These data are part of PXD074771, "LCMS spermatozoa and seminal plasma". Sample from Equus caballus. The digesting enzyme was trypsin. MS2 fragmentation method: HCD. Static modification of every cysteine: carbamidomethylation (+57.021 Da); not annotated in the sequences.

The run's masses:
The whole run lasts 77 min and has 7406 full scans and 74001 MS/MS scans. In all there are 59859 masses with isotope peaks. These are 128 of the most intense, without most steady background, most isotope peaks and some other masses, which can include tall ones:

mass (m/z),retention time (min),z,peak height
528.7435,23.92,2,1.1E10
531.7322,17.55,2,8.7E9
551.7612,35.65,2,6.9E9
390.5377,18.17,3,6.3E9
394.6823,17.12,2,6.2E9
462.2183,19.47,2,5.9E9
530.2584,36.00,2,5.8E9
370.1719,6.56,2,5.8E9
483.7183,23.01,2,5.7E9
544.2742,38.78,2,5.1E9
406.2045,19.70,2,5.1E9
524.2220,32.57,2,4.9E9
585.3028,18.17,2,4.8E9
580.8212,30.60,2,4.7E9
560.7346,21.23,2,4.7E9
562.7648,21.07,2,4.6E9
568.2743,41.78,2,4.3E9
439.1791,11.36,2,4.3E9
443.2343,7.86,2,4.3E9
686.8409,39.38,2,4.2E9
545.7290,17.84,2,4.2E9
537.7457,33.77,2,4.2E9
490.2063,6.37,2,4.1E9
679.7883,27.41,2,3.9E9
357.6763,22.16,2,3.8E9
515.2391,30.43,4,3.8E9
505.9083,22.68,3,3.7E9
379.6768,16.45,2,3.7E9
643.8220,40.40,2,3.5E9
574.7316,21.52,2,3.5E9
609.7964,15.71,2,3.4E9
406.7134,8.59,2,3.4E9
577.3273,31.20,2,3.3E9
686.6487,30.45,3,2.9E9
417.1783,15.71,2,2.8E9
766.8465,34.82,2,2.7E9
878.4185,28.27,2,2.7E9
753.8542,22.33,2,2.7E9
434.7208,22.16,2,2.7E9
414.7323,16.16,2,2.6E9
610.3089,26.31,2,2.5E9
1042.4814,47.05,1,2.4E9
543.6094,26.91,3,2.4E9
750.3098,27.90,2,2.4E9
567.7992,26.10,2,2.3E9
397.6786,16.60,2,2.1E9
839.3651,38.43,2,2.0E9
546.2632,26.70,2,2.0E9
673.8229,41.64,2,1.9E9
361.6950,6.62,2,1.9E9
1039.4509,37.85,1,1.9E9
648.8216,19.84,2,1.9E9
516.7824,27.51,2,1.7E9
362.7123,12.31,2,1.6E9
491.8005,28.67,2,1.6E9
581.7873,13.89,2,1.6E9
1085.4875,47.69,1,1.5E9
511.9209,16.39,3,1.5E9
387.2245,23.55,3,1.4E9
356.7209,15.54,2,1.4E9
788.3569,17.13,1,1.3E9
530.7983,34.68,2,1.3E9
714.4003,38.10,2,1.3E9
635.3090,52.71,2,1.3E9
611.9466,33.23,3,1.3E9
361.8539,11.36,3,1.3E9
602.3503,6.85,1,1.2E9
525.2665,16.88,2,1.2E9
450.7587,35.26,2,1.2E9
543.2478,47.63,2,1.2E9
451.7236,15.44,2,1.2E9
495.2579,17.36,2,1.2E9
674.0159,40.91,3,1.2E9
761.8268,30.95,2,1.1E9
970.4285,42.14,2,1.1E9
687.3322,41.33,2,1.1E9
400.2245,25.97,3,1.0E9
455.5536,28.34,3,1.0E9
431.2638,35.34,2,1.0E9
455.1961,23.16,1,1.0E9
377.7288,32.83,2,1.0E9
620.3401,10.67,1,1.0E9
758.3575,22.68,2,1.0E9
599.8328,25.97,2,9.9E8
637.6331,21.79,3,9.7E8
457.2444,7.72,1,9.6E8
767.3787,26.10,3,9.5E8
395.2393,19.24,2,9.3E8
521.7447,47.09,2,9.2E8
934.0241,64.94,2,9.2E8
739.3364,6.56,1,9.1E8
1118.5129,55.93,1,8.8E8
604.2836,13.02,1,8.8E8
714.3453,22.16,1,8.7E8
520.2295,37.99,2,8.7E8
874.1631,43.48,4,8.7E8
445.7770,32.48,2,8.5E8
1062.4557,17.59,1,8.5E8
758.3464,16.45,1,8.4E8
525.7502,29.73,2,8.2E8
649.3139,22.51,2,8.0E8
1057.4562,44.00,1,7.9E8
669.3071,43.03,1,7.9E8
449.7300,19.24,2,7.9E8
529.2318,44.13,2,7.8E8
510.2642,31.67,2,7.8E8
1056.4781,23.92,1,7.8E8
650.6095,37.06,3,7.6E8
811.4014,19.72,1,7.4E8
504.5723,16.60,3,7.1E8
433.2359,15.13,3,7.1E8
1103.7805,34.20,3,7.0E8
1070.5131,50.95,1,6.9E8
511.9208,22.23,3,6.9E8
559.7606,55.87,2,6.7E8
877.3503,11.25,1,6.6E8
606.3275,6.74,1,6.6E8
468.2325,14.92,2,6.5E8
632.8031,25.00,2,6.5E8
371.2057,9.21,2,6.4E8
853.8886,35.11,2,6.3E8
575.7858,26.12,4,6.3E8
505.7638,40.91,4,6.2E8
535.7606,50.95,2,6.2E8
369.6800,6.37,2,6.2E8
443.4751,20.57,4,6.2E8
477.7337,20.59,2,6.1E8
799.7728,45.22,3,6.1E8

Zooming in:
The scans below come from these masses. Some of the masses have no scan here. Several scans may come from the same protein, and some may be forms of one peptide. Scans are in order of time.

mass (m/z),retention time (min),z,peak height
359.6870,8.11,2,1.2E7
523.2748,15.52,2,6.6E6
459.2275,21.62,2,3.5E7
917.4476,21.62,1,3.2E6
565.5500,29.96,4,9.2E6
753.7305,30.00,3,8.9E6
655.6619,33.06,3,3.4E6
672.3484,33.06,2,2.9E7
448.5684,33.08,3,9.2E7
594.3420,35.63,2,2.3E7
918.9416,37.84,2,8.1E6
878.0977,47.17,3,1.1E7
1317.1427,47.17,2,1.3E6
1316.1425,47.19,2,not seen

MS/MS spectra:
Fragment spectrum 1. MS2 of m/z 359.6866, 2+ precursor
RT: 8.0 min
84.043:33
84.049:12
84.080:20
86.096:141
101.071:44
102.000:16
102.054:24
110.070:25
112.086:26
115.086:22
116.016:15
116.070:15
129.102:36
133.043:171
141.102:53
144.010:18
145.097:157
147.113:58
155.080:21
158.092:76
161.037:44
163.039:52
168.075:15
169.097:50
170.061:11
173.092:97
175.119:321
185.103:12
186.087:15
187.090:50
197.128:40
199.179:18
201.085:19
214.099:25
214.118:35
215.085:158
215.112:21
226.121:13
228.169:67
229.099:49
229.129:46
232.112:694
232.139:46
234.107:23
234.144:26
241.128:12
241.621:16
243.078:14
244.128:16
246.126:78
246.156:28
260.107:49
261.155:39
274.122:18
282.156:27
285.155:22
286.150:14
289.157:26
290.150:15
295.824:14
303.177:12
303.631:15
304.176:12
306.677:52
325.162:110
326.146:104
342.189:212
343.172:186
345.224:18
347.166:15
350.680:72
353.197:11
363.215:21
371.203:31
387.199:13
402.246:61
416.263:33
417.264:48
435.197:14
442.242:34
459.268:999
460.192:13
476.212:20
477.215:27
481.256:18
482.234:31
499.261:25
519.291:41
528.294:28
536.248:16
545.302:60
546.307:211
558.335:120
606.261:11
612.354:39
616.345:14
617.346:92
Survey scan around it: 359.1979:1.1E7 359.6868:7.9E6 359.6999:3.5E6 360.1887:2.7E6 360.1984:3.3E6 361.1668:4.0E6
Hits:
#1 CVGGVAR, probability 0.99
Source protein: 5'-nucleotidase (NT5E, A0A3Q2H8Y8)
Peak assignments:
175.12 y1+
246.16 y2+
345.22 y3+
402.25 y4+
459.27 y5+
558.34 y6+
260.11 b2+
158.09 y1-NH3+
229.13 y2-NH3+
442.24 y5-NH3+
133.04 a1+
232.11 a2+
350.68 p-H2O++
214.12 internal VGG
285.16 internal GGVA
112.09 Imm-R-NH3

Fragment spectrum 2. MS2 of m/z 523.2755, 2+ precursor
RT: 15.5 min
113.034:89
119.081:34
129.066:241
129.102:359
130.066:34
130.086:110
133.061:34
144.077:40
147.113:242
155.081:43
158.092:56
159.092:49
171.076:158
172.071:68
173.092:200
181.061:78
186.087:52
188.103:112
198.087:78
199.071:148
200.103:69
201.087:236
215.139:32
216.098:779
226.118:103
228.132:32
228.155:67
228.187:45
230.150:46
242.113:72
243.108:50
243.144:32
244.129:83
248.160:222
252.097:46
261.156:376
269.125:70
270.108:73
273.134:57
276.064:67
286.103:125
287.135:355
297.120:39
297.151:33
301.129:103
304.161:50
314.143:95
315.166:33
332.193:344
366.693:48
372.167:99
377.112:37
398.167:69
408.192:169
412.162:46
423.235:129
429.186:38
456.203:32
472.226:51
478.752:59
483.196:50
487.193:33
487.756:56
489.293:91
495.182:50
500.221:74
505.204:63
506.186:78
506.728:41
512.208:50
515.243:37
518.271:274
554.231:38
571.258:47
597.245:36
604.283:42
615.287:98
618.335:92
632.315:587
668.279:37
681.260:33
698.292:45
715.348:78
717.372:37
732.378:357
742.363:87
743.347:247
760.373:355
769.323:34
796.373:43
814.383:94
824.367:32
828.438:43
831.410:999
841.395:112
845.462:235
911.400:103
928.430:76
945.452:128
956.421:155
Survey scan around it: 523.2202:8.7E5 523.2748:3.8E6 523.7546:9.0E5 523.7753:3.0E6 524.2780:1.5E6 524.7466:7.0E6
Hits:
#1 AEINEWRK, probability 0.99
Source protein: 5'-nucleotidase (NT5E, A0A3Q2H8Y8)
Peak assignments:
147.11 y1+
489.29 y3+
618.34 y4+
732.38 y5+
366.69 y5++
845.46 y6+
423.24 y6++
487.76 y7++
201.09 b2+
129.10 y1-H2O+
130.09 y1-NH3+
715.35 y5-NH3+
828.44 y6-NH3+
478.75 y7-H2O++
173.09 a2+
159.09 Imm-W

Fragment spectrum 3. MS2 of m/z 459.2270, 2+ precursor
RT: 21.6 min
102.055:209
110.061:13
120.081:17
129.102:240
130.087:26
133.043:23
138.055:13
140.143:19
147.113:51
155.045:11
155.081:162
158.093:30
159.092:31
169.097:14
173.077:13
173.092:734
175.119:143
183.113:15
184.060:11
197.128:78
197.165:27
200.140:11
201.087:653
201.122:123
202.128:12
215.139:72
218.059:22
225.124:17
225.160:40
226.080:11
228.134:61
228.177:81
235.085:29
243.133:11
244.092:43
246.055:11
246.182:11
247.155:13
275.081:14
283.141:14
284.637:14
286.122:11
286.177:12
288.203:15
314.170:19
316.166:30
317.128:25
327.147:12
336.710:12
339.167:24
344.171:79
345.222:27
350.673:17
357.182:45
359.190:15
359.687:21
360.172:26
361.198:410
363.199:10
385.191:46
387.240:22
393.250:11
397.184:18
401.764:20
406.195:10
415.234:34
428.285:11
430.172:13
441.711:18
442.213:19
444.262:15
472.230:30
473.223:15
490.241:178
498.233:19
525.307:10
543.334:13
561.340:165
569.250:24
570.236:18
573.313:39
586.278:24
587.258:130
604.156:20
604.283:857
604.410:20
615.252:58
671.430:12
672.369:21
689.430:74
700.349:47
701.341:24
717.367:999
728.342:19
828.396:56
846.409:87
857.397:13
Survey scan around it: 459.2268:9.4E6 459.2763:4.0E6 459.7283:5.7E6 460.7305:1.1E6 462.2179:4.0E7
Relative to scan 2, the neutral mass is about 128.10 Da lighter. Shared peaks include scan 2's b2+. Moved by the same mass, divided by the ion's charge: scan 2's y3+ to 361.20 (y2+ here), y4+ to 490.24 (y3+ here), y5+ to 604.28 (y4+ here), y6+ to 717.37 (y5+ here), y6++ to 359.19 (y5++ here).
Hits:
#1 AEINEWR, probability 0.99
Source protein: 5'-nucleotidase (NT5E, A0A3Q2H8Y8)
Peak assignments:
175.12 y1+
361.20 y2+
490.24 y3+
604.28 y4+
717.37 y5+
359.19 y5++
846.41 y6+
201.09 b2+
314.17 b3+
158.09 y1-NH3+
344.17 y2-NH3+
472.23 y3-H2O+
586.28 y4-H2O+
587.26 y4-NH3+
350.67 y5-NH3++
828.40 y6-H2O+
173.09 a2+
286.18 a3+
200.14 internal IN-CO
215.14 internal EI-CO
225.12 internal EI-H2O
226.08 internal NE-H2O
228.13 internal IN
243.13 internal EI
244.09 internal NE
430.17 internal NEW
102.06 Imm-E
159.09 Imm-W

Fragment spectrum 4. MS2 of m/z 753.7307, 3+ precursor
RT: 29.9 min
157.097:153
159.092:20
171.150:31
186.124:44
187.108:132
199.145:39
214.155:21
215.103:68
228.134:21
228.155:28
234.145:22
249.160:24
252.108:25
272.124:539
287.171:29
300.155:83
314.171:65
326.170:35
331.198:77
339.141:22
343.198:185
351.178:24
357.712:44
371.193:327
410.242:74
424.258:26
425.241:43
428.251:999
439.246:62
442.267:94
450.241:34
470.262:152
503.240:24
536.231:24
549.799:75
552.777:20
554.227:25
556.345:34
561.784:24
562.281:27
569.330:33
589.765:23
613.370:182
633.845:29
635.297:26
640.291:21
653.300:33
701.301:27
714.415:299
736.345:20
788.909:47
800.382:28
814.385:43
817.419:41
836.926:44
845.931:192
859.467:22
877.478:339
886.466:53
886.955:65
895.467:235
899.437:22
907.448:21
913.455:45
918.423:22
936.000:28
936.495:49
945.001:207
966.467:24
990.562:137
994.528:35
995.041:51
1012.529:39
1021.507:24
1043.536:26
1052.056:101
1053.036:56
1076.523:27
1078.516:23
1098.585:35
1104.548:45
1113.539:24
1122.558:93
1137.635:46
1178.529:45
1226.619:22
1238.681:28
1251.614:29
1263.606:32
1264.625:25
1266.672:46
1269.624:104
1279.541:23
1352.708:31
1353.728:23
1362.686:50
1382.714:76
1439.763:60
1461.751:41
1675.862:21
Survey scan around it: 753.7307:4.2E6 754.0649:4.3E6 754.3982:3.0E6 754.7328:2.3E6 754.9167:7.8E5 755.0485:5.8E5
Hits:
#1 GVDVVVGGHSNTFLYTGKPPSK, probability 0.99
Source protein: 5'-nucleotidase (NT5E, A0A3Q2H8Y8)
Peak assignments:
234.15 y2+
331.20 y3+
428.25 y4+
556.35 y5+
613.37 y6+
714.42 y7+
357.71 y7++
877.48 y8+
439.25 y8++
990.56 y9+
1137.64 y10+
1238.68 y11+
1439.76 y13+
788.91 y14++
817.42 y15++
845.93 y16++
895.47 y17++
945.00 y18++
994.53 y19++
1052.06 y20++
157.10 b2+
272.12 b3+
371.19 b4+
470.26 b5+
569.33 b6+
1021.51 b11+
1122.56 b12+
561.78 b12++
1269.62 b13+
1382.71 b14+
314.17 y3-NH3+
410.24 y4-H2O+
859.47 y8-H2O+
836.93 y16-H2O++
886.47 y17-H2O++
886.96 y17-NH3++
936.00 y18-H2O++
936.50 y18-NH3++
1043.54 y20-NH3++
1104.55 b12-H2O+
552.78 b12-H2O++
1251.61 b13-H2O+
343.20 a4+
442.27 a5+
171.15 internal VV-CO
186.12 internal GK
187.11 internal VD-CO
199.15 internal VV
215.10 internal VD
252.11 internal GGH
287.17 internal TGK
339.14 internal HSN
351.18 internal VGGH
562.28 b12++ isotope

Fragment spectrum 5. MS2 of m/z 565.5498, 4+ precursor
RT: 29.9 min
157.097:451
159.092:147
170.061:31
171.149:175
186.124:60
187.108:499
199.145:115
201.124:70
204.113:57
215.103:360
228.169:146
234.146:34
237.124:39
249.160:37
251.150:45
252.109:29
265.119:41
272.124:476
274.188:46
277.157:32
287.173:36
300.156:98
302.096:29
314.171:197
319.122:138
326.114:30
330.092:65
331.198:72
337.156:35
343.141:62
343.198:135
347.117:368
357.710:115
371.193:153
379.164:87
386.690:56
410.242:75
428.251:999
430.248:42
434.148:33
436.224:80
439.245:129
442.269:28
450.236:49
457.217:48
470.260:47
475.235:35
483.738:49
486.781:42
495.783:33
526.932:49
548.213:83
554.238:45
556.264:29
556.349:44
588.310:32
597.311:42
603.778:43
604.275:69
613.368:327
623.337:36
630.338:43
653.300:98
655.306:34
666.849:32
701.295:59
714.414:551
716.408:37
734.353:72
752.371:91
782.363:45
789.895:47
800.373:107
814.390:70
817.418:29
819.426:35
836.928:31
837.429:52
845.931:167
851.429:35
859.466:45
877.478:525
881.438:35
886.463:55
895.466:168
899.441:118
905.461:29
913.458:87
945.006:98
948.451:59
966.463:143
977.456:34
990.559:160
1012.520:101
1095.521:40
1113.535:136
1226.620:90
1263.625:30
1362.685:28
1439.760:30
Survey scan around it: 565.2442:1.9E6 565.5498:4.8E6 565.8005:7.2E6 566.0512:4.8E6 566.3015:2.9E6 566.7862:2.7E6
The same neutral mass as scan 4, in a different charge state and at about the same time. Shared peaks include that scan's y8+, y8++, y9+, y13+, y15++, y16++, y17++ and y18++.
Hits:
#1 GVDVVVGGHSNTFLYTGKPPSK, probability 0.99
Source protein: 5'-nucleotidase (NT5E, A0A3Q2H8Y8)
Peak assignments:
234.15 y2+
331.20 y3+
428.25 y4+
556.35 y5+
613.37 y6+
714.41 y7+
357.71 y7++
877.48 y8+
439.25 y8++
990.56 y9+
495.78 y9++
1439.76 y13+
817.42 y15++
845.93 y16++
895.47 y17++
597.31 y17+++
945.01 y18++
630.34 y18+++
157.10 b2+
272.12 b3+
371.19 b4+
470.26 b5+
314.17 y3-NH3+
410.24 y4-H2O+
859.47 y8-H2O+
486.78 y9-H2O++
836.93 y16-H2O++
837.43 y16-NH3++
886.46 y17-H2O++
343.20 a4+
442.27 a5+
171.15 internal VV-CO
186.12 internal GK
187.11 internal VD-CO
199.15 internal VV
215.10 internal VD
237.12 internal YT-CO
249.16 internal LY-CO
252.11 internal GGH
265.12 internal YT
277.16 internal LY
287.17 internal TGK
450.24 internal YTGK

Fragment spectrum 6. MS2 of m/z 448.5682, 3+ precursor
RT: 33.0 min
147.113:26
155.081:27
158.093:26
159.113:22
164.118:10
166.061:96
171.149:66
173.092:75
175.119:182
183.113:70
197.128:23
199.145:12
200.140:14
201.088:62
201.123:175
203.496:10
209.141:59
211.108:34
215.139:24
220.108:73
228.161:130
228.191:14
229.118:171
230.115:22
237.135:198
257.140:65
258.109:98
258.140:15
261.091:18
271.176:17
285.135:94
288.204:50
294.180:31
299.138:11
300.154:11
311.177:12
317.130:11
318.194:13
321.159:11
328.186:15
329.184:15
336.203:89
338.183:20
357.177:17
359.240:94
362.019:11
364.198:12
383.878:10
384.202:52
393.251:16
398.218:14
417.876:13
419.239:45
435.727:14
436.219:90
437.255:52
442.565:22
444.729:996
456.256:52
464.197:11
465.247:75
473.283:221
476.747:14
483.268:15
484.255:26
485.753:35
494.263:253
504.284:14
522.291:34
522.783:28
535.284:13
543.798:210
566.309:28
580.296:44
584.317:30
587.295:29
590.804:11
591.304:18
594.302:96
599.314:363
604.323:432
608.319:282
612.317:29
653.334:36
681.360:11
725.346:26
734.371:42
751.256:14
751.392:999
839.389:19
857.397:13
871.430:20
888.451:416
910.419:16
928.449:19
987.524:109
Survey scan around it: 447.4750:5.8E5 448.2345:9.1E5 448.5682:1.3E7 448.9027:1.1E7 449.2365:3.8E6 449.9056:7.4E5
Hits:
#1 GAEVVHFMNALR, probability 0.99
Source protein: 5'-nucleotidase (NT5E, A0A3Q2H8Y8)
Peak assignments:
175.12 y1+
288.20 y2+
359.24 y3+
473.28 y4+
604.32 y5+
751.39 y6+
888.45 y7+
444.73 y7++
987.52 y8+
494.26 y8++
543.80 y9++
608.32 y10++
258.11 b3+
357.18 b4+
158.09 y1-NH3+
271.18 y2-NH3+
456.26 y4-NH3+
587.30 y5-NH3+
734.37 y6-NH3+
436.22 y7-NH3++
485.75 y8-NH3++
535.28 y9-NH3++
599.31 y10-H2O++
230.12 a3+
329.18 a4+
442.57 p-H2O+++
171.15 internal VV-CO
173.09 internal AE-CO
199.15 internal VV
201.09 internal AE
201.12 internal EV-CO
209.14 internal VH-CO
211.11 internal EV-H2O
229.12 internal EV
237.14 internal VH
257.14 internal HF-CO
285.14 internal HF
300.15 internal AEV
317.13 internal MNA
328.19 internal EVV
336.20 internal VVH
384.20 internal VHF
464.20 internal FMNA
465.25 internal EVVH
483.27 internal VVHF

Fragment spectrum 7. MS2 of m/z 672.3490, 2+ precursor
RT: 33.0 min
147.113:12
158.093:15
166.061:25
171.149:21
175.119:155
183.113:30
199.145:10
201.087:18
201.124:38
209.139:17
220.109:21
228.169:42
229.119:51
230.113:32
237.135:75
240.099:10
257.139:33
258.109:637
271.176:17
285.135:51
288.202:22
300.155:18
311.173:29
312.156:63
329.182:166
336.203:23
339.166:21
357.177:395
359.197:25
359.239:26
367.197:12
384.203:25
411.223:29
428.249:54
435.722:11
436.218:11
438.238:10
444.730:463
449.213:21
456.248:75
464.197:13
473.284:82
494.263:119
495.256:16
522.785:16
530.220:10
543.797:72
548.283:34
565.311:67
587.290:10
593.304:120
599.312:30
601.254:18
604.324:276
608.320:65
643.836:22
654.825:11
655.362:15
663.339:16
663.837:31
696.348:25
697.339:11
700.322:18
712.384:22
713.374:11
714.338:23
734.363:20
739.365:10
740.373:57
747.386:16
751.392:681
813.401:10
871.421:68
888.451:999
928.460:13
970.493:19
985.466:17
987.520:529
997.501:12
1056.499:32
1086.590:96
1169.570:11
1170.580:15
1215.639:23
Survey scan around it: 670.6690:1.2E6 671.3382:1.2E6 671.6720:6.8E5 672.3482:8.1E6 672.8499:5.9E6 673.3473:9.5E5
The same neutral mass as scan 6, at another charge and at about the same time. The peaks in common include that scan's y5+, y6+, y7+, y7++, y8+, y8++, y9++ and y10++.
Hits:
#1 GAEVVHFMNALR, probability 0.99
Source protein: 5'-nucleotidase (NT5E, A0A3Q2H8Y8)
Peak assignments:
175.12 y1+
288.20 y2+
359.24 y3+
473.28 y4+
604.32 y5+
751.39 y6+
888.45 y7+
444.73 y7++
987.52 y8+
494.26 y8++
1086.59 y9+
543.80 y9++
1215.64 y10+
608.32 y10++
643.84 y11++
258.11 b3+
357.18 b4+
456.25 b5+
593.30 b6+
740.37 b7+
871.42 b8+
985.47 b9+
1056.50 b10+
1169.57 b11+
158.09 y1-NH3+
271.18 y2-NH3+
734.36 y6-NH3+
970.49 y8-NH3+
599.31 y10-H2O++
240.10 b3-H2O+
339.17 b4-H2O+
438.24 b5-H2O+
230.11 a3+
329.18 a4+
428.25 a5+
565.31 a6+
663.34 p-H2O++
663.84 p-NH3++
171.15 internal VV-CO
199.15 internal VV
201.09 internal AE
201.12 internal EV-CO
209.14 internal VH-CO
229.12 internal EV
237.14 internal VH
257.14 internal HF-CO
285.14 internal HF
300.16 internal AEV
336.20 internal VVH
384.20 internal VHF
464.20 internal FMNA
530.22 internal HFMN
1170.58 b11+ isotope

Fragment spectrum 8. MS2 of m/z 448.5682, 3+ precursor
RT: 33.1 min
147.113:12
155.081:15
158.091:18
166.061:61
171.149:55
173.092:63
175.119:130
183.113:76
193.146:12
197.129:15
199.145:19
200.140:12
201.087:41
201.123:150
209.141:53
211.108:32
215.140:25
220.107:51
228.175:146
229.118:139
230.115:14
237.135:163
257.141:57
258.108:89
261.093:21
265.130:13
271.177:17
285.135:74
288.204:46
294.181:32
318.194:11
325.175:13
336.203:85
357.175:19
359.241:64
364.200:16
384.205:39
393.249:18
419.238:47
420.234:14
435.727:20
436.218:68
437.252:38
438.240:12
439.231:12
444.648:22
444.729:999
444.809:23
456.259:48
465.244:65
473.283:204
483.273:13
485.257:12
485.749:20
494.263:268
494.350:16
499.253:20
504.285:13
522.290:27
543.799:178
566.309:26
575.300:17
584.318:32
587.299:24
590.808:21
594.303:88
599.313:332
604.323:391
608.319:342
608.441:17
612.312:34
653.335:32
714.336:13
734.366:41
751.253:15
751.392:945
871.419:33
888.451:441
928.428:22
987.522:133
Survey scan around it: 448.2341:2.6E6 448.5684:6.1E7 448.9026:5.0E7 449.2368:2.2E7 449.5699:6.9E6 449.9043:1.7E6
Same precursor as scan 6 and at about the same time. Shared peaks include scan 6's y5+, y6+, y7+, y7++, y8+, y8++, y9++ and y10++.
Hits:
#1 GAEVVHFMNALR, probability 0.99
Source protein: 5'-nucleotidase (NT5E, A0A3Q2H8Y8)
Peak assignments:
175.12 y1+
288.20 y2+
359.24 y3+
473.28 y4+
604.32 y5+
751.39 y6+
888.45 y7+
444.73 y7++
987.52 y8+
494.26 y8++
543.80 y9++
608.32 y10++
258.11 b3+
357.18 b4+
871.42 b8+
158.09 y1-NH3+
271.18 y2-NH3+
456.26 y4-NH3+
587.30 y5-NH3+
734.37 y6-NH3+
485.75 y8-NH3++
599.31 y10-H2O++
438.24 b5-H2O+
575.30 b6-H2O+
230.12 a3+
171.15 internal VV-CO
173.09 internal AE-CO
199.15 internal VV
201.09 internal AE
201.12 internal EV-CO
209.14 internal VH-CO
211.11 internal EV-H2O
229.12 internal EV
237.14 internal VH
257.14 internal HF-CO
285.14 internal HF
336.20 internal VVH
384.21 internal VHF
465.24 internal EVVH
483.27 internal VVHF

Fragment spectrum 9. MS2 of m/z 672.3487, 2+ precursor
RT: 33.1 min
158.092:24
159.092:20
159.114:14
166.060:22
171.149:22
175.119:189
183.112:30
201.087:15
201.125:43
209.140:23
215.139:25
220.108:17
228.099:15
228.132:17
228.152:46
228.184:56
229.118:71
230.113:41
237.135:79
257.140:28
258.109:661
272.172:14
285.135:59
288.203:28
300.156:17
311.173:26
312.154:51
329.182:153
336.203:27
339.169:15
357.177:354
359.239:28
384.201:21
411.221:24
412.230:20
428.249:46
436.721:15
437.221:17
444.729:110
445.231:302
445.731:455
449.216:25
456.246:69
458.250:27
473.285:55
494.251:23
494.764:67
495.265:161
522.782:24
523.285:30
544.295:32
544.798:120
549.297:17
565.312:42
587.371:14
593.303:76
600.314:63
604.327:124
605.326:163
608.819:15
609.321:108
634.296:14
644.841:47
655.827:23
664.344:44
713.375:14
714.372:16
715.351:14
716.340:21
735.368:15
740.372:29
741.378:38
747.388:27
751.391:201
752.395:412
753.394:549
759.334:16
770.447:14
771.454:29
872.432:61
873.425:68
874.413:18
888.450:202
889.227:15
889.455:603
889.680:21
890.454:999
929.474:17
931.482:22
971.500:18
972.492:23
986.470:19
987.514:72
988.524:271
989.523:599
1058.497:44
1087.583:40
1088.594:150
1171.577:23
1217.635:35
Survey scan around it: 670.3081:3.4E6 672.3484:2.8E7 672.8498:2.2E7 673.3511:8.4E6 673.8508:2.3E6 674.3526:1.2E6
Same neutral mass as scan 6, at another charge and at about the same time. Recurring here: scan 6's y2+, y3+, y4+, y5+, y6+, y7+, y7++ and y8+.
Hits:
#1 GAEVVHFMNALR, probability 0.99
Source protein: 5'-nucleotidase (NT5E, A0A3Q2H8Y8)
Peak assignments:
175.12 y1+
288.20 y2+
359.24 y3+
473.29 y4+
604.33 y5+
751.39 y6+
888.45 y7+
444.73 y7++
987.51 y8+
258.11 b3+
357.18 b4+
456.25 b5+
593.30 b6+
740.37 b7+
158.09 y1-NH3+
339.17 b4-H2O+
230.11 a3+
329.18 a4+
428.25 a5+
565.31 a6+
300.16 internal AEV
336.20 internal VVH
384.20 internal VHF

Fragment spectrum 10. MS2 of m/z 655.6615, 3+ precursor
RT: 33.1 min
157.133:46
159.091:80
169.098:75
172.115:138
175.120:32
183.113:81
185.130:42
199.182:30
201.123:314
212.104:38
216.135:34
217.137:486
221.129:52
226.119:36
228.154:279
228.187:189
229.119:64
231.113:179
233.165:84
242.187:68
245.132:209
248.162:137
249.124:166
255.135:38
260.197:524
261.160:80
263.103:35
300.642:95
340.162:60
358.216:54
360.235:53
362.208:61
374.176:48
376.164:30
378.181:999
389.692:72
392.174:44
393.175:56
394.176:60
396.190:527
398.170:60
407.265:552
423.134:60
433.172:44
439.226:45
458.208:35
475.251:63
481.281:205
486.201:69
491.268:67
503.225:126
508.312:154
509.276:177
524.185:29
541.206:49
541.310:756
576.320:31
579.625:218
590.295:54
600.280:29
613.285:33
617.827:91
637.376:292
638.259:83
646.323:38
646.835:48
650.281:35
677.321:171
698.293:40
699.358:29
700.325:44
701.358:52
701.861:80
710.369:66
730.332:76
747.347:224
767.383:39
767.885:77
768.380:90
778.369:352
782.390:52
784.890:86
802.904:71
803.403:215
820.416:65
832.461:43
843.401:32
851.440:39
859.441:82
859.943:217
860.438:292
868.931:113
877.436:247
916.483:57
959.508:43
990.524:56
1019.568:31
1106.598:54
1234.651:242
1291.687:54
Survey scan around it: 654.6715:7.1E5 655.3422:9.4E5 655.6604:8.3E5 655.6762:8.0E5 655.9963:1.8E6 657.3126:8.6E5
Hits:
#1 EVPAGNYPFIVTSDDGRK, probability 0.99
Source protein: 5'-nucleotidase (NT5E, A0A3Q2H8Y8)
Peak assignments:
360.24 y3+
590.30 y5+
677.32 y6+
778.37 y7+
389.69 y7++
877.44 y8+
439.23 y8++
990.52 y9+
1234.65 y11+
617.83 y11++
699.36 y12++
784.89 y14++
820.42 y15++
868.93 y16++
579.63 y16+++
229.12 b2+
859.44 y8-H2O+
859.94 y16-H2O++
201.12 a2+
860.44 y16-H2O++ isotope

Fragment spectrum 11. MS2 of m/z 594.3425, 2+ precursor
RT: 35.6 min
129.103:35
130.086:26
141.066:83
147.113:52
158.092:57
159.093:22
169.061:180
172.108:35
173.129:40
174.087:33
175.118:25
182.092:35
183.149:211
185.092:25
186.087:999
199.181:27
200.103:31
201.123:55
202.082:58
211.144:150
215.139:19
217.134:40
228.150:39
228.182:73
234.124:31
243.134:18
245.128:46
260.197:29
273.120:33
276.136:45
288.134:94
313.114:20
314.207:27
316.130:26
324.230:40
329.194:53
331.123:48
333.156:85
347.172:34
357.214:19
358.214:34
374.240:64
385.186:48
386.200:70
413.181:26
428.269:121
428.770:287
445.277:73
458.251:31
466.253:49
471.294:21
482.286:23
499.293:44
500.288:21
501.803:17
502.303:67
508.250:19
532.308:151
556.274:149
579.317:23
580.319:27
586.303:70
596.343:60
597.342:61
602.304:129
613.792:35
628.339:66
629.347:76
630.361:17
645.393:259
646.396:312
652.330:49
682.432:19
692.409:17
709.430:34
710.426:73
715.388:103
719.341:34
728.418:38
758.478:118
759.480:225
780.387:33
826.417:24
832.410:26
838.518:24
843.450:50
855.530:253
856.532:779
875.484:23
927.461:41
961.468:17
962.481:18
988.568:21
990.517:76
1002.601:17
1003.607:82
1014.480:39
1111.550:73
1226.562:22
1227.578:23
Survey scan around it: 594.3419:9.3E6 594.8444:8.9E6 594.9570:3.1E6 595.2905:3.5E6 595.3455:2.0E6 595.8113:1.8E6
Hits:
#1 ANFPILSANIK, probability 0.99
Source protein: 5'-nucleotidase (NT5E, A0A3Q2H8Y8)
Peak assignments:
147.11 y1+
260.20 y2+
374.24 y3+
445.28 y4+
532.31 y5+
645.39 y6+
758.48 y7+
855.53 y8+
428.27 y8++
1002.60 y9+
501.80 y9++
186.09 b2+
333.16 b3+
129.10 y1-H2O+
130.09 y1-NH3+
357.21 y3-NH3+
169.06 b2-NH3+
316.13 b3-NH3+
413.18 b4-NH3+
158.09 a2+
273.12 internal SAN
314.21 internal ILS
324.23 internal PIL
358.21 internal FPI
471.29 internal FPIL
596.34 internal PILSAN
Probable second peptide in the scan: NSELIDPSFQWHGPR [z=3] - y1+ 175.12, b2+ 202.08, y3+ 329.19, b3+ 331.12, y4+ 466.25, y5+ 652.33, y6+ 780.39, y7+ 927.46, y9+ 1111.55

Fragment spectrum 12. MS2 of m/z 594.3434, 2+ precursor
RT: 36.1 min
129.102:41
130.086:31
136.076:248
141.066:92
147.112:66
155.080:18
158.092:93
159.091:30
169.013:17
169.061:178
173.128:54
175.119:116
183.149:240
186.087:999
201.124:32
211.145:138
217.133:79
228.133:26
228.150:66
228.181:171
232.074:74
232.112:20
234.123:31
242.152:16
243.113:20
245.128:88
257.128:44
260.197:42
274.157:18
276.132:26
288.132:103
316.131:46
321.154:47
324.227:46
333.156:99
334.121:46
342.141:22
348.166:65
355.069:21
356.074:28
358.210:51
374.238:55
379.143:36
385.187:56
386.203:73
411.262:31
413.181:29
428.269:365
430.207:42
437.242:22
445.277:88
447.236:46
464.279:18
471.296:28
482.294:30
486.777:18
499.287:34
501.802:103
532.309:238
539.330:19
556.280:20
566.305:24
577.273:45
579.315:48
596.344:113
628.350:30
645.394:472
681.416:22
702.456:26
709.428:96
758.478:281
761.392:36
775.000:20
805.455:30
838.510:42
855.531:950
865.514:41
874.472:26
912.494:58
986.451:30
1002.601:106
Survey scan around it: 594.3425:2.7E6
Same precursor as scan 11. Shared peaks include that scan's y4+, y5+, y6+, y7+, y8+, y8++, y9+ and y9++.
Hits:
#1 ANFPILSANIK, probability 0.99
Source protein: 5'-nucleotidase (NT5E, A0A3Q2H8Y8)
Peak assignments:
147.11 y1+
260.20 y2+
374.24 y3+
445.28 y4+
532.31 y5+
645.39 y6+
758.48 y7+
855.53 y8+
428.27 y8++
1002.60 y9+
501.80 y9++
186.09 b2+
333.16 b3+
430.21 b4+
129.10 y1-H2O+
130.09 y1-NH3+
838.51 y8-NH3+
169.06 b2-NH3+
316.13 b3-NH3+
413.18 b4-NH3+
158.09 a2+
173.13 internal LS-CO
183.15 internal PI-CO
201.12 internal LS
211.15 internal PI
217.13 internal FP-CO
228.13 internal NI
245.13 internal FP
324.23 internal PIL
358.21 internal FPI
386.20 internal LSAN
411.26 internal PILS
471.30 internal FPIL
482.29 internal PILSA
596.34 internal PILSAN

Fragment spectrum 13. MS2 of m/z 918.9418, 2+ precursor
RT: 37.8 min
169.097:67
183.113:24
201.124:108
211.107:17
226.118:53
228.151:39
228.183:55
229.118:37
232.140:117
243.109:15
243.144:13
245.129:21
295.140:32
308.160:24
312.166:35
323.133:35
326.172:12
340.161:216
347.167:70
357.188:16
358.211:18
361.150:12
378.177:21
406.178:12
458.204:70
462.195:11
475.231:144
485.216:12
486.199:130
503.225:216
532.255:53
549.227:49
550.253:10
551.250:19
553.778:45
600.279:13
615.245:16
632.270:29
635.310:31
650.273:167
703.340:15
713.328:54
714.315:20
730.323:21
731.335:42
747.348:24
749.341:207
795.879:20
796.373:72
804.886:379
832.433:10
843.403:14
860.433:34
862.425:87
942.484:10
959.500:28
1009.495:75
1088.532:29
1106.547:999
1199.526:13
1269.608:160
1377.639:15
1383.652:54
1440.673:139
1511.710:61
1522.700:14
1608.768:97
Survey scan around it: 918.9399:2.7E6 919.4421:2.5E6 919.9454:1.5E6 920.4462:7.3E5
Against scan 10, the neutral mass is about 128.09 Da lighter. Shared peaks include scan 10's b2+. Moved by the same mass: scan 10's y3+ to 232.14 (y2+ here), y5+ to 462.20 (y4+ here), y6+ to 549.23 (y5+ here), y7+ to 650.27 (y6+ here), y8+ to 749.34 (y7+ here).
Hits:
#1 EVPAGNYPFIVTSDDGR, probability 0.99
Source protein: 5'-nucleotidase (NT5E, A0A3Q2H8Y8)
Peak assignments:
232.14 y2+
347.17 y3+
462.20 y4+
549.23 y5+
650.27 y6+
749.34 y7+
862.43 y8+
1009.50 y9+
1106.55 y10+
553.78 y10++
1269.61 y11+
635.31 y11++
1383.65 y12+
1440.67 y13+
1511.71 y14+
1608.77 y15+
804.89 y15++
229.12 b2+
326.17 b3+
731.34 b7+
1088.53 b10+
747.35 y14-H2O++
795.88 y15-H2O++
796.37 y15-NH3++
211.11 b2-H2O+
308.16 b3-H2O+
551.25 b6-NH3+
713.33 b7-H2O+
714.32 b7-NH3+
201.12 a2+
703.34 a7+
169.10 internal PA
226.12 internal PAG
243.11 internal AGN
245.13 internal PF
340.16 internal PAGN
358.21 internal PFI
503.23 internal PAGNY
600.28 internal PAGNYP

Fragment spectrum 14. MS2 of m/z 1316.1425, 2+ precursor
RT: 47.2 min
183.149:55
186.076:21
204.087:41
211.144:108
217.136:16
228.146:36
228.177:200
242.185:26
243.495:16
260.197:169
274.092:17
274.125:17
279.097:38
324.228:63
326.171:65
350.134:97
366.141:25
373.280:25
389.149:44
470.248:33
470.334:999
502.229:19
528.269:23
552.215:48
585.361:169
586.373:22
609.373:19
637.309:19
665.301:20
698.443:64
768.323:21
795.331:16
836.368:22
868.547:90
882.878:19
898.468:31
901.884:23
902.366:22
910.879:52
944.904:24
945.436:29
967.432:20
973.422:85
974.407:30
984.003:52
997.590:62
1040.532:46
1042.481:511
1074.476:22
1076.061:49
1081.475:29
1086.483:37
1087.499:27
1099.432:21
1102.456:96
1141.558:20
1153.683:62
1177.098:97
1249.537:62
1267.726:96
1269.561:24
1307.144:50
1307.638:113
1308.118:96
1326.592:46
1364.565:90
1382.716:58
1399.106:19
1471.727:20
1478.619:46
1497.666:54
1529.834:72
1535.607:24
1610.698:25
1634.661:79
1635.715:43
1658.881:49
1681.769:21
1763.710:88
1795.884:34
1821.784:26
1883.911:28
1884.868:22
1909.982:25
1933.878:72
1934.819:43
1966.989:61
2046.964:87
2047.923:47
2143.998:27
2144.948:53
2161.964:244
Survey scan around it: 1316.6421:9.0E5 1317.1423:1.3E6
Hits:
#1 YDAMALGNHEFDNGVEGLIDPLLK, probability 0.99
Source protein: 5'-nucleotidase (NT5E, A0A3Q2H8Y8)
Peak assignments:
260.20 y2+
373.28 y3+
470.33 y4+
585.36 y5+
698.44 y6+
868.55 y8+
997.59 y9+
1153.68 y11+
1267.73 y12+
1529.83 y14+
1658.88 y15+
898.47 y16++
1909.98 y17+
1966.99 y18+
984.00 y18++
1040.53 y19++
1076.06 y20++
1141.56 y21++
1177.10 y22++
279.10 b2+
350.13 b3+
552.22 b5+
665.30 b6+
836.37 b8+
973.42 b9+
1102.46 b10+
1249.54 b11+
1364.57 b12+
1478.62 b13+
1535.61 b14+
768.32 b14++
1634.66 b15+
1763.71 b16+
910.88 b17++
967.43 b18++
2046.96 b19+
2161.96 b20+
1081.48 b20++
242.19 y2-H2O+
901.88 b17-H2O++
902.37 b17-NH3++
2144.95 b20-NH3+
1074.48 a10+
1307.14 p-H2O++
1307.64 p-NH3++
183.15 internal PL-CO
211.14 internal PL
274.13 internal AMA
324.23 internal PLL
326.17 internal IDP
389.15 internal DAMA

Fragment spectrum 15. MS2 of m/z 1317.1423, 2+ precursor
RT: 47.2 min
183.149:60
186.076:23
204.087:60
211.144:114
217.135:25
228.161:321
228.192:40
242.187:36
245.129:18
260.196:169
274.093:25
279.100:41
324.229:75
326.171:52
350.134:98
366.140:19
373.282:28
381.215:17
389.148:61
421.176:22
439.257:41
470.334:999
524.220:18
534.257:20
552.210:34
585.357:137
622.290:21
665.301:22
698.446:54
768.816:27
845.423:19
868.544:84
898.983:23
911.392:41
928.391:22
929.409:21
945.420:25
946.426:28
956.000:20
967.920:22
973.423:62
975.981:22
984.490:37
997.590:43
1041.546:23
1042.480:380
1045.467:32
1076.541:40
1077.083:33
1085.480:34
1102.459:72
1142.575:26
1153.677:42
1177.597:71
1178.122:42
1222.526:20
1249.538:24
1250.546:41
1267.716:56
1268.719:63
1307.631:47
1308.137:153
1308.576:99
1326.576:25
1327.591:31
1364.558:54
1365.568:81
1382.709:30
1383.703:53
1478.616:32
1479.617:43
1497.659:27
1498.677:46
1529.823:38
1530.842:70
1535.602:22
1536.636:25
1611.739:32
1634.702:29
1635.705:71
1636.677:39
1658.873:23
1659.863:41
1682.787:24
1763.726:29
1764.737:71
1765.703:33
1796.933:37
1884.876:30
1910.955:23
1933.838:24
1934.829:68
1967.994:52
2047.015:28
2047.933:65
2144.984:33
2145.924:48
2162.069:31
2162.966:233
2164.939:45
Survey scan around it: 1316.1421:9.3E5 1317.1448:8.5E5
Hits:
#1 YDAMALGNHEFDN[Deamidated]GVEGLIDPLLK at M+1, probability 0.90
Source protein: 5'-nucleotidase (NT5E, A0A3Q2H8Y8)
Peak assignments:
260.20 y2+
373.28 y3+
470.33 y4+
585.36 y5+
698.45 y6+
868.54 y8+
997.59 y9+
1153.68 y11+
1268.72 y12+
1659.86 y15+
1796.93 y16+
1910.96 y17+
1967.99 y18+
984.49 y18++
1076.54 y20++
1177.60 y22++
279.10 b2+
350.13 b3+
552.21 b5+
665.30 b6+
973.42 b9+
1102.46 b10+
1249.54 b11+
1364.56 b12+
1536.64 b14+
768.82 b14++
1635.71 b15+
1764.74 b16+
1934.83 b18+
967.92 b18++
2047.93 b19+
2162.97 b20+
242.19 y2-H2O+
975.98 y18-NH3++
2145.92 b20-NH3+
524.22 a5+
1307.63 p-H2O++
1308.14 p-NH3++
183.15 internal PL-CO
211.14 internal PL
324.23 internal PLL
326.17 internal IDP
389.15 internal DAMA
439.26 internal LIDP
1250.55 b11+ isotope
1365.57 b12+ isotope

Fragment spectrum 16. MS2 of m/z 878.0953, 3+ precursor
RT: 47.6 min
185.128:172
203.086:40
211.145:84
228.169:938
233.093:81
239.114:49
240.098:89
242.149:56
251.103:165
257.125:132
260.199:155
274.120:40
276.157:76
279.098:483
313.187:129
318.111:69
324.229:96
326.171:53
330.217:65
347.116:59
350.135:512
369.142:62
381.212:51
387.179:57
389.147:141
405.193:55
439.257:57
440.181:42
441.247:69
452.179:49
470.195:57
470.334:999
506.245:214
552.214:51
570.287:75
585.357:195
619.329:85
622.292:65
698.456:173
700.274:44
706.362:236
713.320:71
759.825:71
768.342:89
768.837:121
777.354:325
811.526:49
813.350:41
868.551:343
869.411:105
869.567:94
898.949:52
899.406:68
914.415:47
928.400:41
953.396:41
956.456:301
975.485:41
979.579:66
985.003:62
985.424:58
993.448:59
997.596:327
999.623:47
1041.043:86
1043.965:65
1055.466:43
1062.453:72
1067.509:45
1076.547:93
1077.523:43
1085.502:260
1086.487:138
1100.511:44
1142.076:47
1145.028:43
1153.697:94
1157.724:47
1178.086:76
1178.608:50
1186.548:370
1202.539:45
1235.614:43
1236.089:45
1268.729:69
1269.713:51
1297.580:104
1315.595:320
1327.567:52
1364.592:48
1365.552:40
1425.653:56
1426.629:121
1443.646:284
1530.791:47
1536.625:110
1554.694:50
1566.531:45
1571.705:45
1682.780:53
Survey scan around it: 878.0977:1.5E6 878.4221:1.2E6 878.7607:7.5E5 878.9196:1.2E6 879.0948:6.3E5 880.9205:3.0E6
Relative to scan 14, this peptide measures about 0.99 Da heavier. Recurring here: scan 14's b5+, y2+, y4+, y5+, y6+, y8+, y9+ and y11+. Shifted by that mass, divided by the ion's charge: scan 14's b14+ to 1536.63, y12+ to 1268.73, y16++ to 898.95, y19++ to 1041.04, y20++ to 1076.55.
Hits:
#1 YDAMALGNHEFDN[Deamidated]GVEGLIDPLLK, probability 0.90
Source protein: 5'-nucleotidase (NT5E, A0A3Q2H8Y8)
Peak assignments:
260.20 y2+
470.33 y4+
585.36 y5+
698.46 y6+
811.53 y7+
868.55 y8+
997.60 y9+
1153.70 y11+
1268.73 y12+
1530.79 y14+
898.95 y16++
1041.04 y19++
1076.55 y20++
1142.08 y21++
279.10 b2+
350.14 b3+
552.21 b5+
1536.63 b14+
979.58 y9-H2O+
975.49 y18-H2O++
251.10 a2+
242.15 internal ALG
274.12 internal AMA
318.11 internal DAM
324.23 internal PLL
326.17 internal IDP
389.15 internal DAMA
439.26 internal LIDP

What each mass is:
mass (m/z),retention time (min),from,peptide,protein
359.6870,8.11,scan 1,CVGGVAR,NT5E
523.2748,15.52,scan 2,AEINEWRK,NT5E
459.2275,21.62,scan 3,AEINEWR,NT5E
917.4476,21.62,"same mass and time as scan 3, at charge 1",AEINEWR,NT5E
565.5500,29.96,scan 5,GVDVVVGGHSNTFLYTGKPPSK,NT5E
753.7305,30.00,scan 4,GVDVVVGGHSNTFLYTGKPPSK,NT5E
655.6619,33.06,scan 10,EVPAGNYPFIVTSDDGRK,NT5E
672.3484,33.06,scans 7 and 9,GAEVVHFMNALR,NT5E
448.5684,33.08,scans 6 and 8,GAEVVHFMNALR,NT5E
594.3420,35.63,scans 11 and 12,ANFPILSANIK,NT5E
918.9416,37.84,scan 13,EVPAGNYPFIVTSDDGR,NT5E
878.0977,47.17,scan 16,YDAMALGNHEFDN[Deamidated]GVEGLIDPLLK,NT5E
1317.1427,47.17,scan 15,YDAMALGNHEFDN[Deamidated]GVEGLIDPLLK at M+1,NT5E
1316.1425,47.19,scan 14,YDAMALGNHEFDNGVEGLIDPLLK,NT5E

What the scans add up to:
- Scans 1, 2, 3, 4, 5, 6, 7, 8, 9, 10, 11, 12, 13, 14, 15 and 16: 9 peptides of 5'-nucleotidase (NT5E, A0A3Q2H8Y8). These scans cover residues 228-234, 269-304, 306-316, 406-445 and 492-499 of its 744 residues.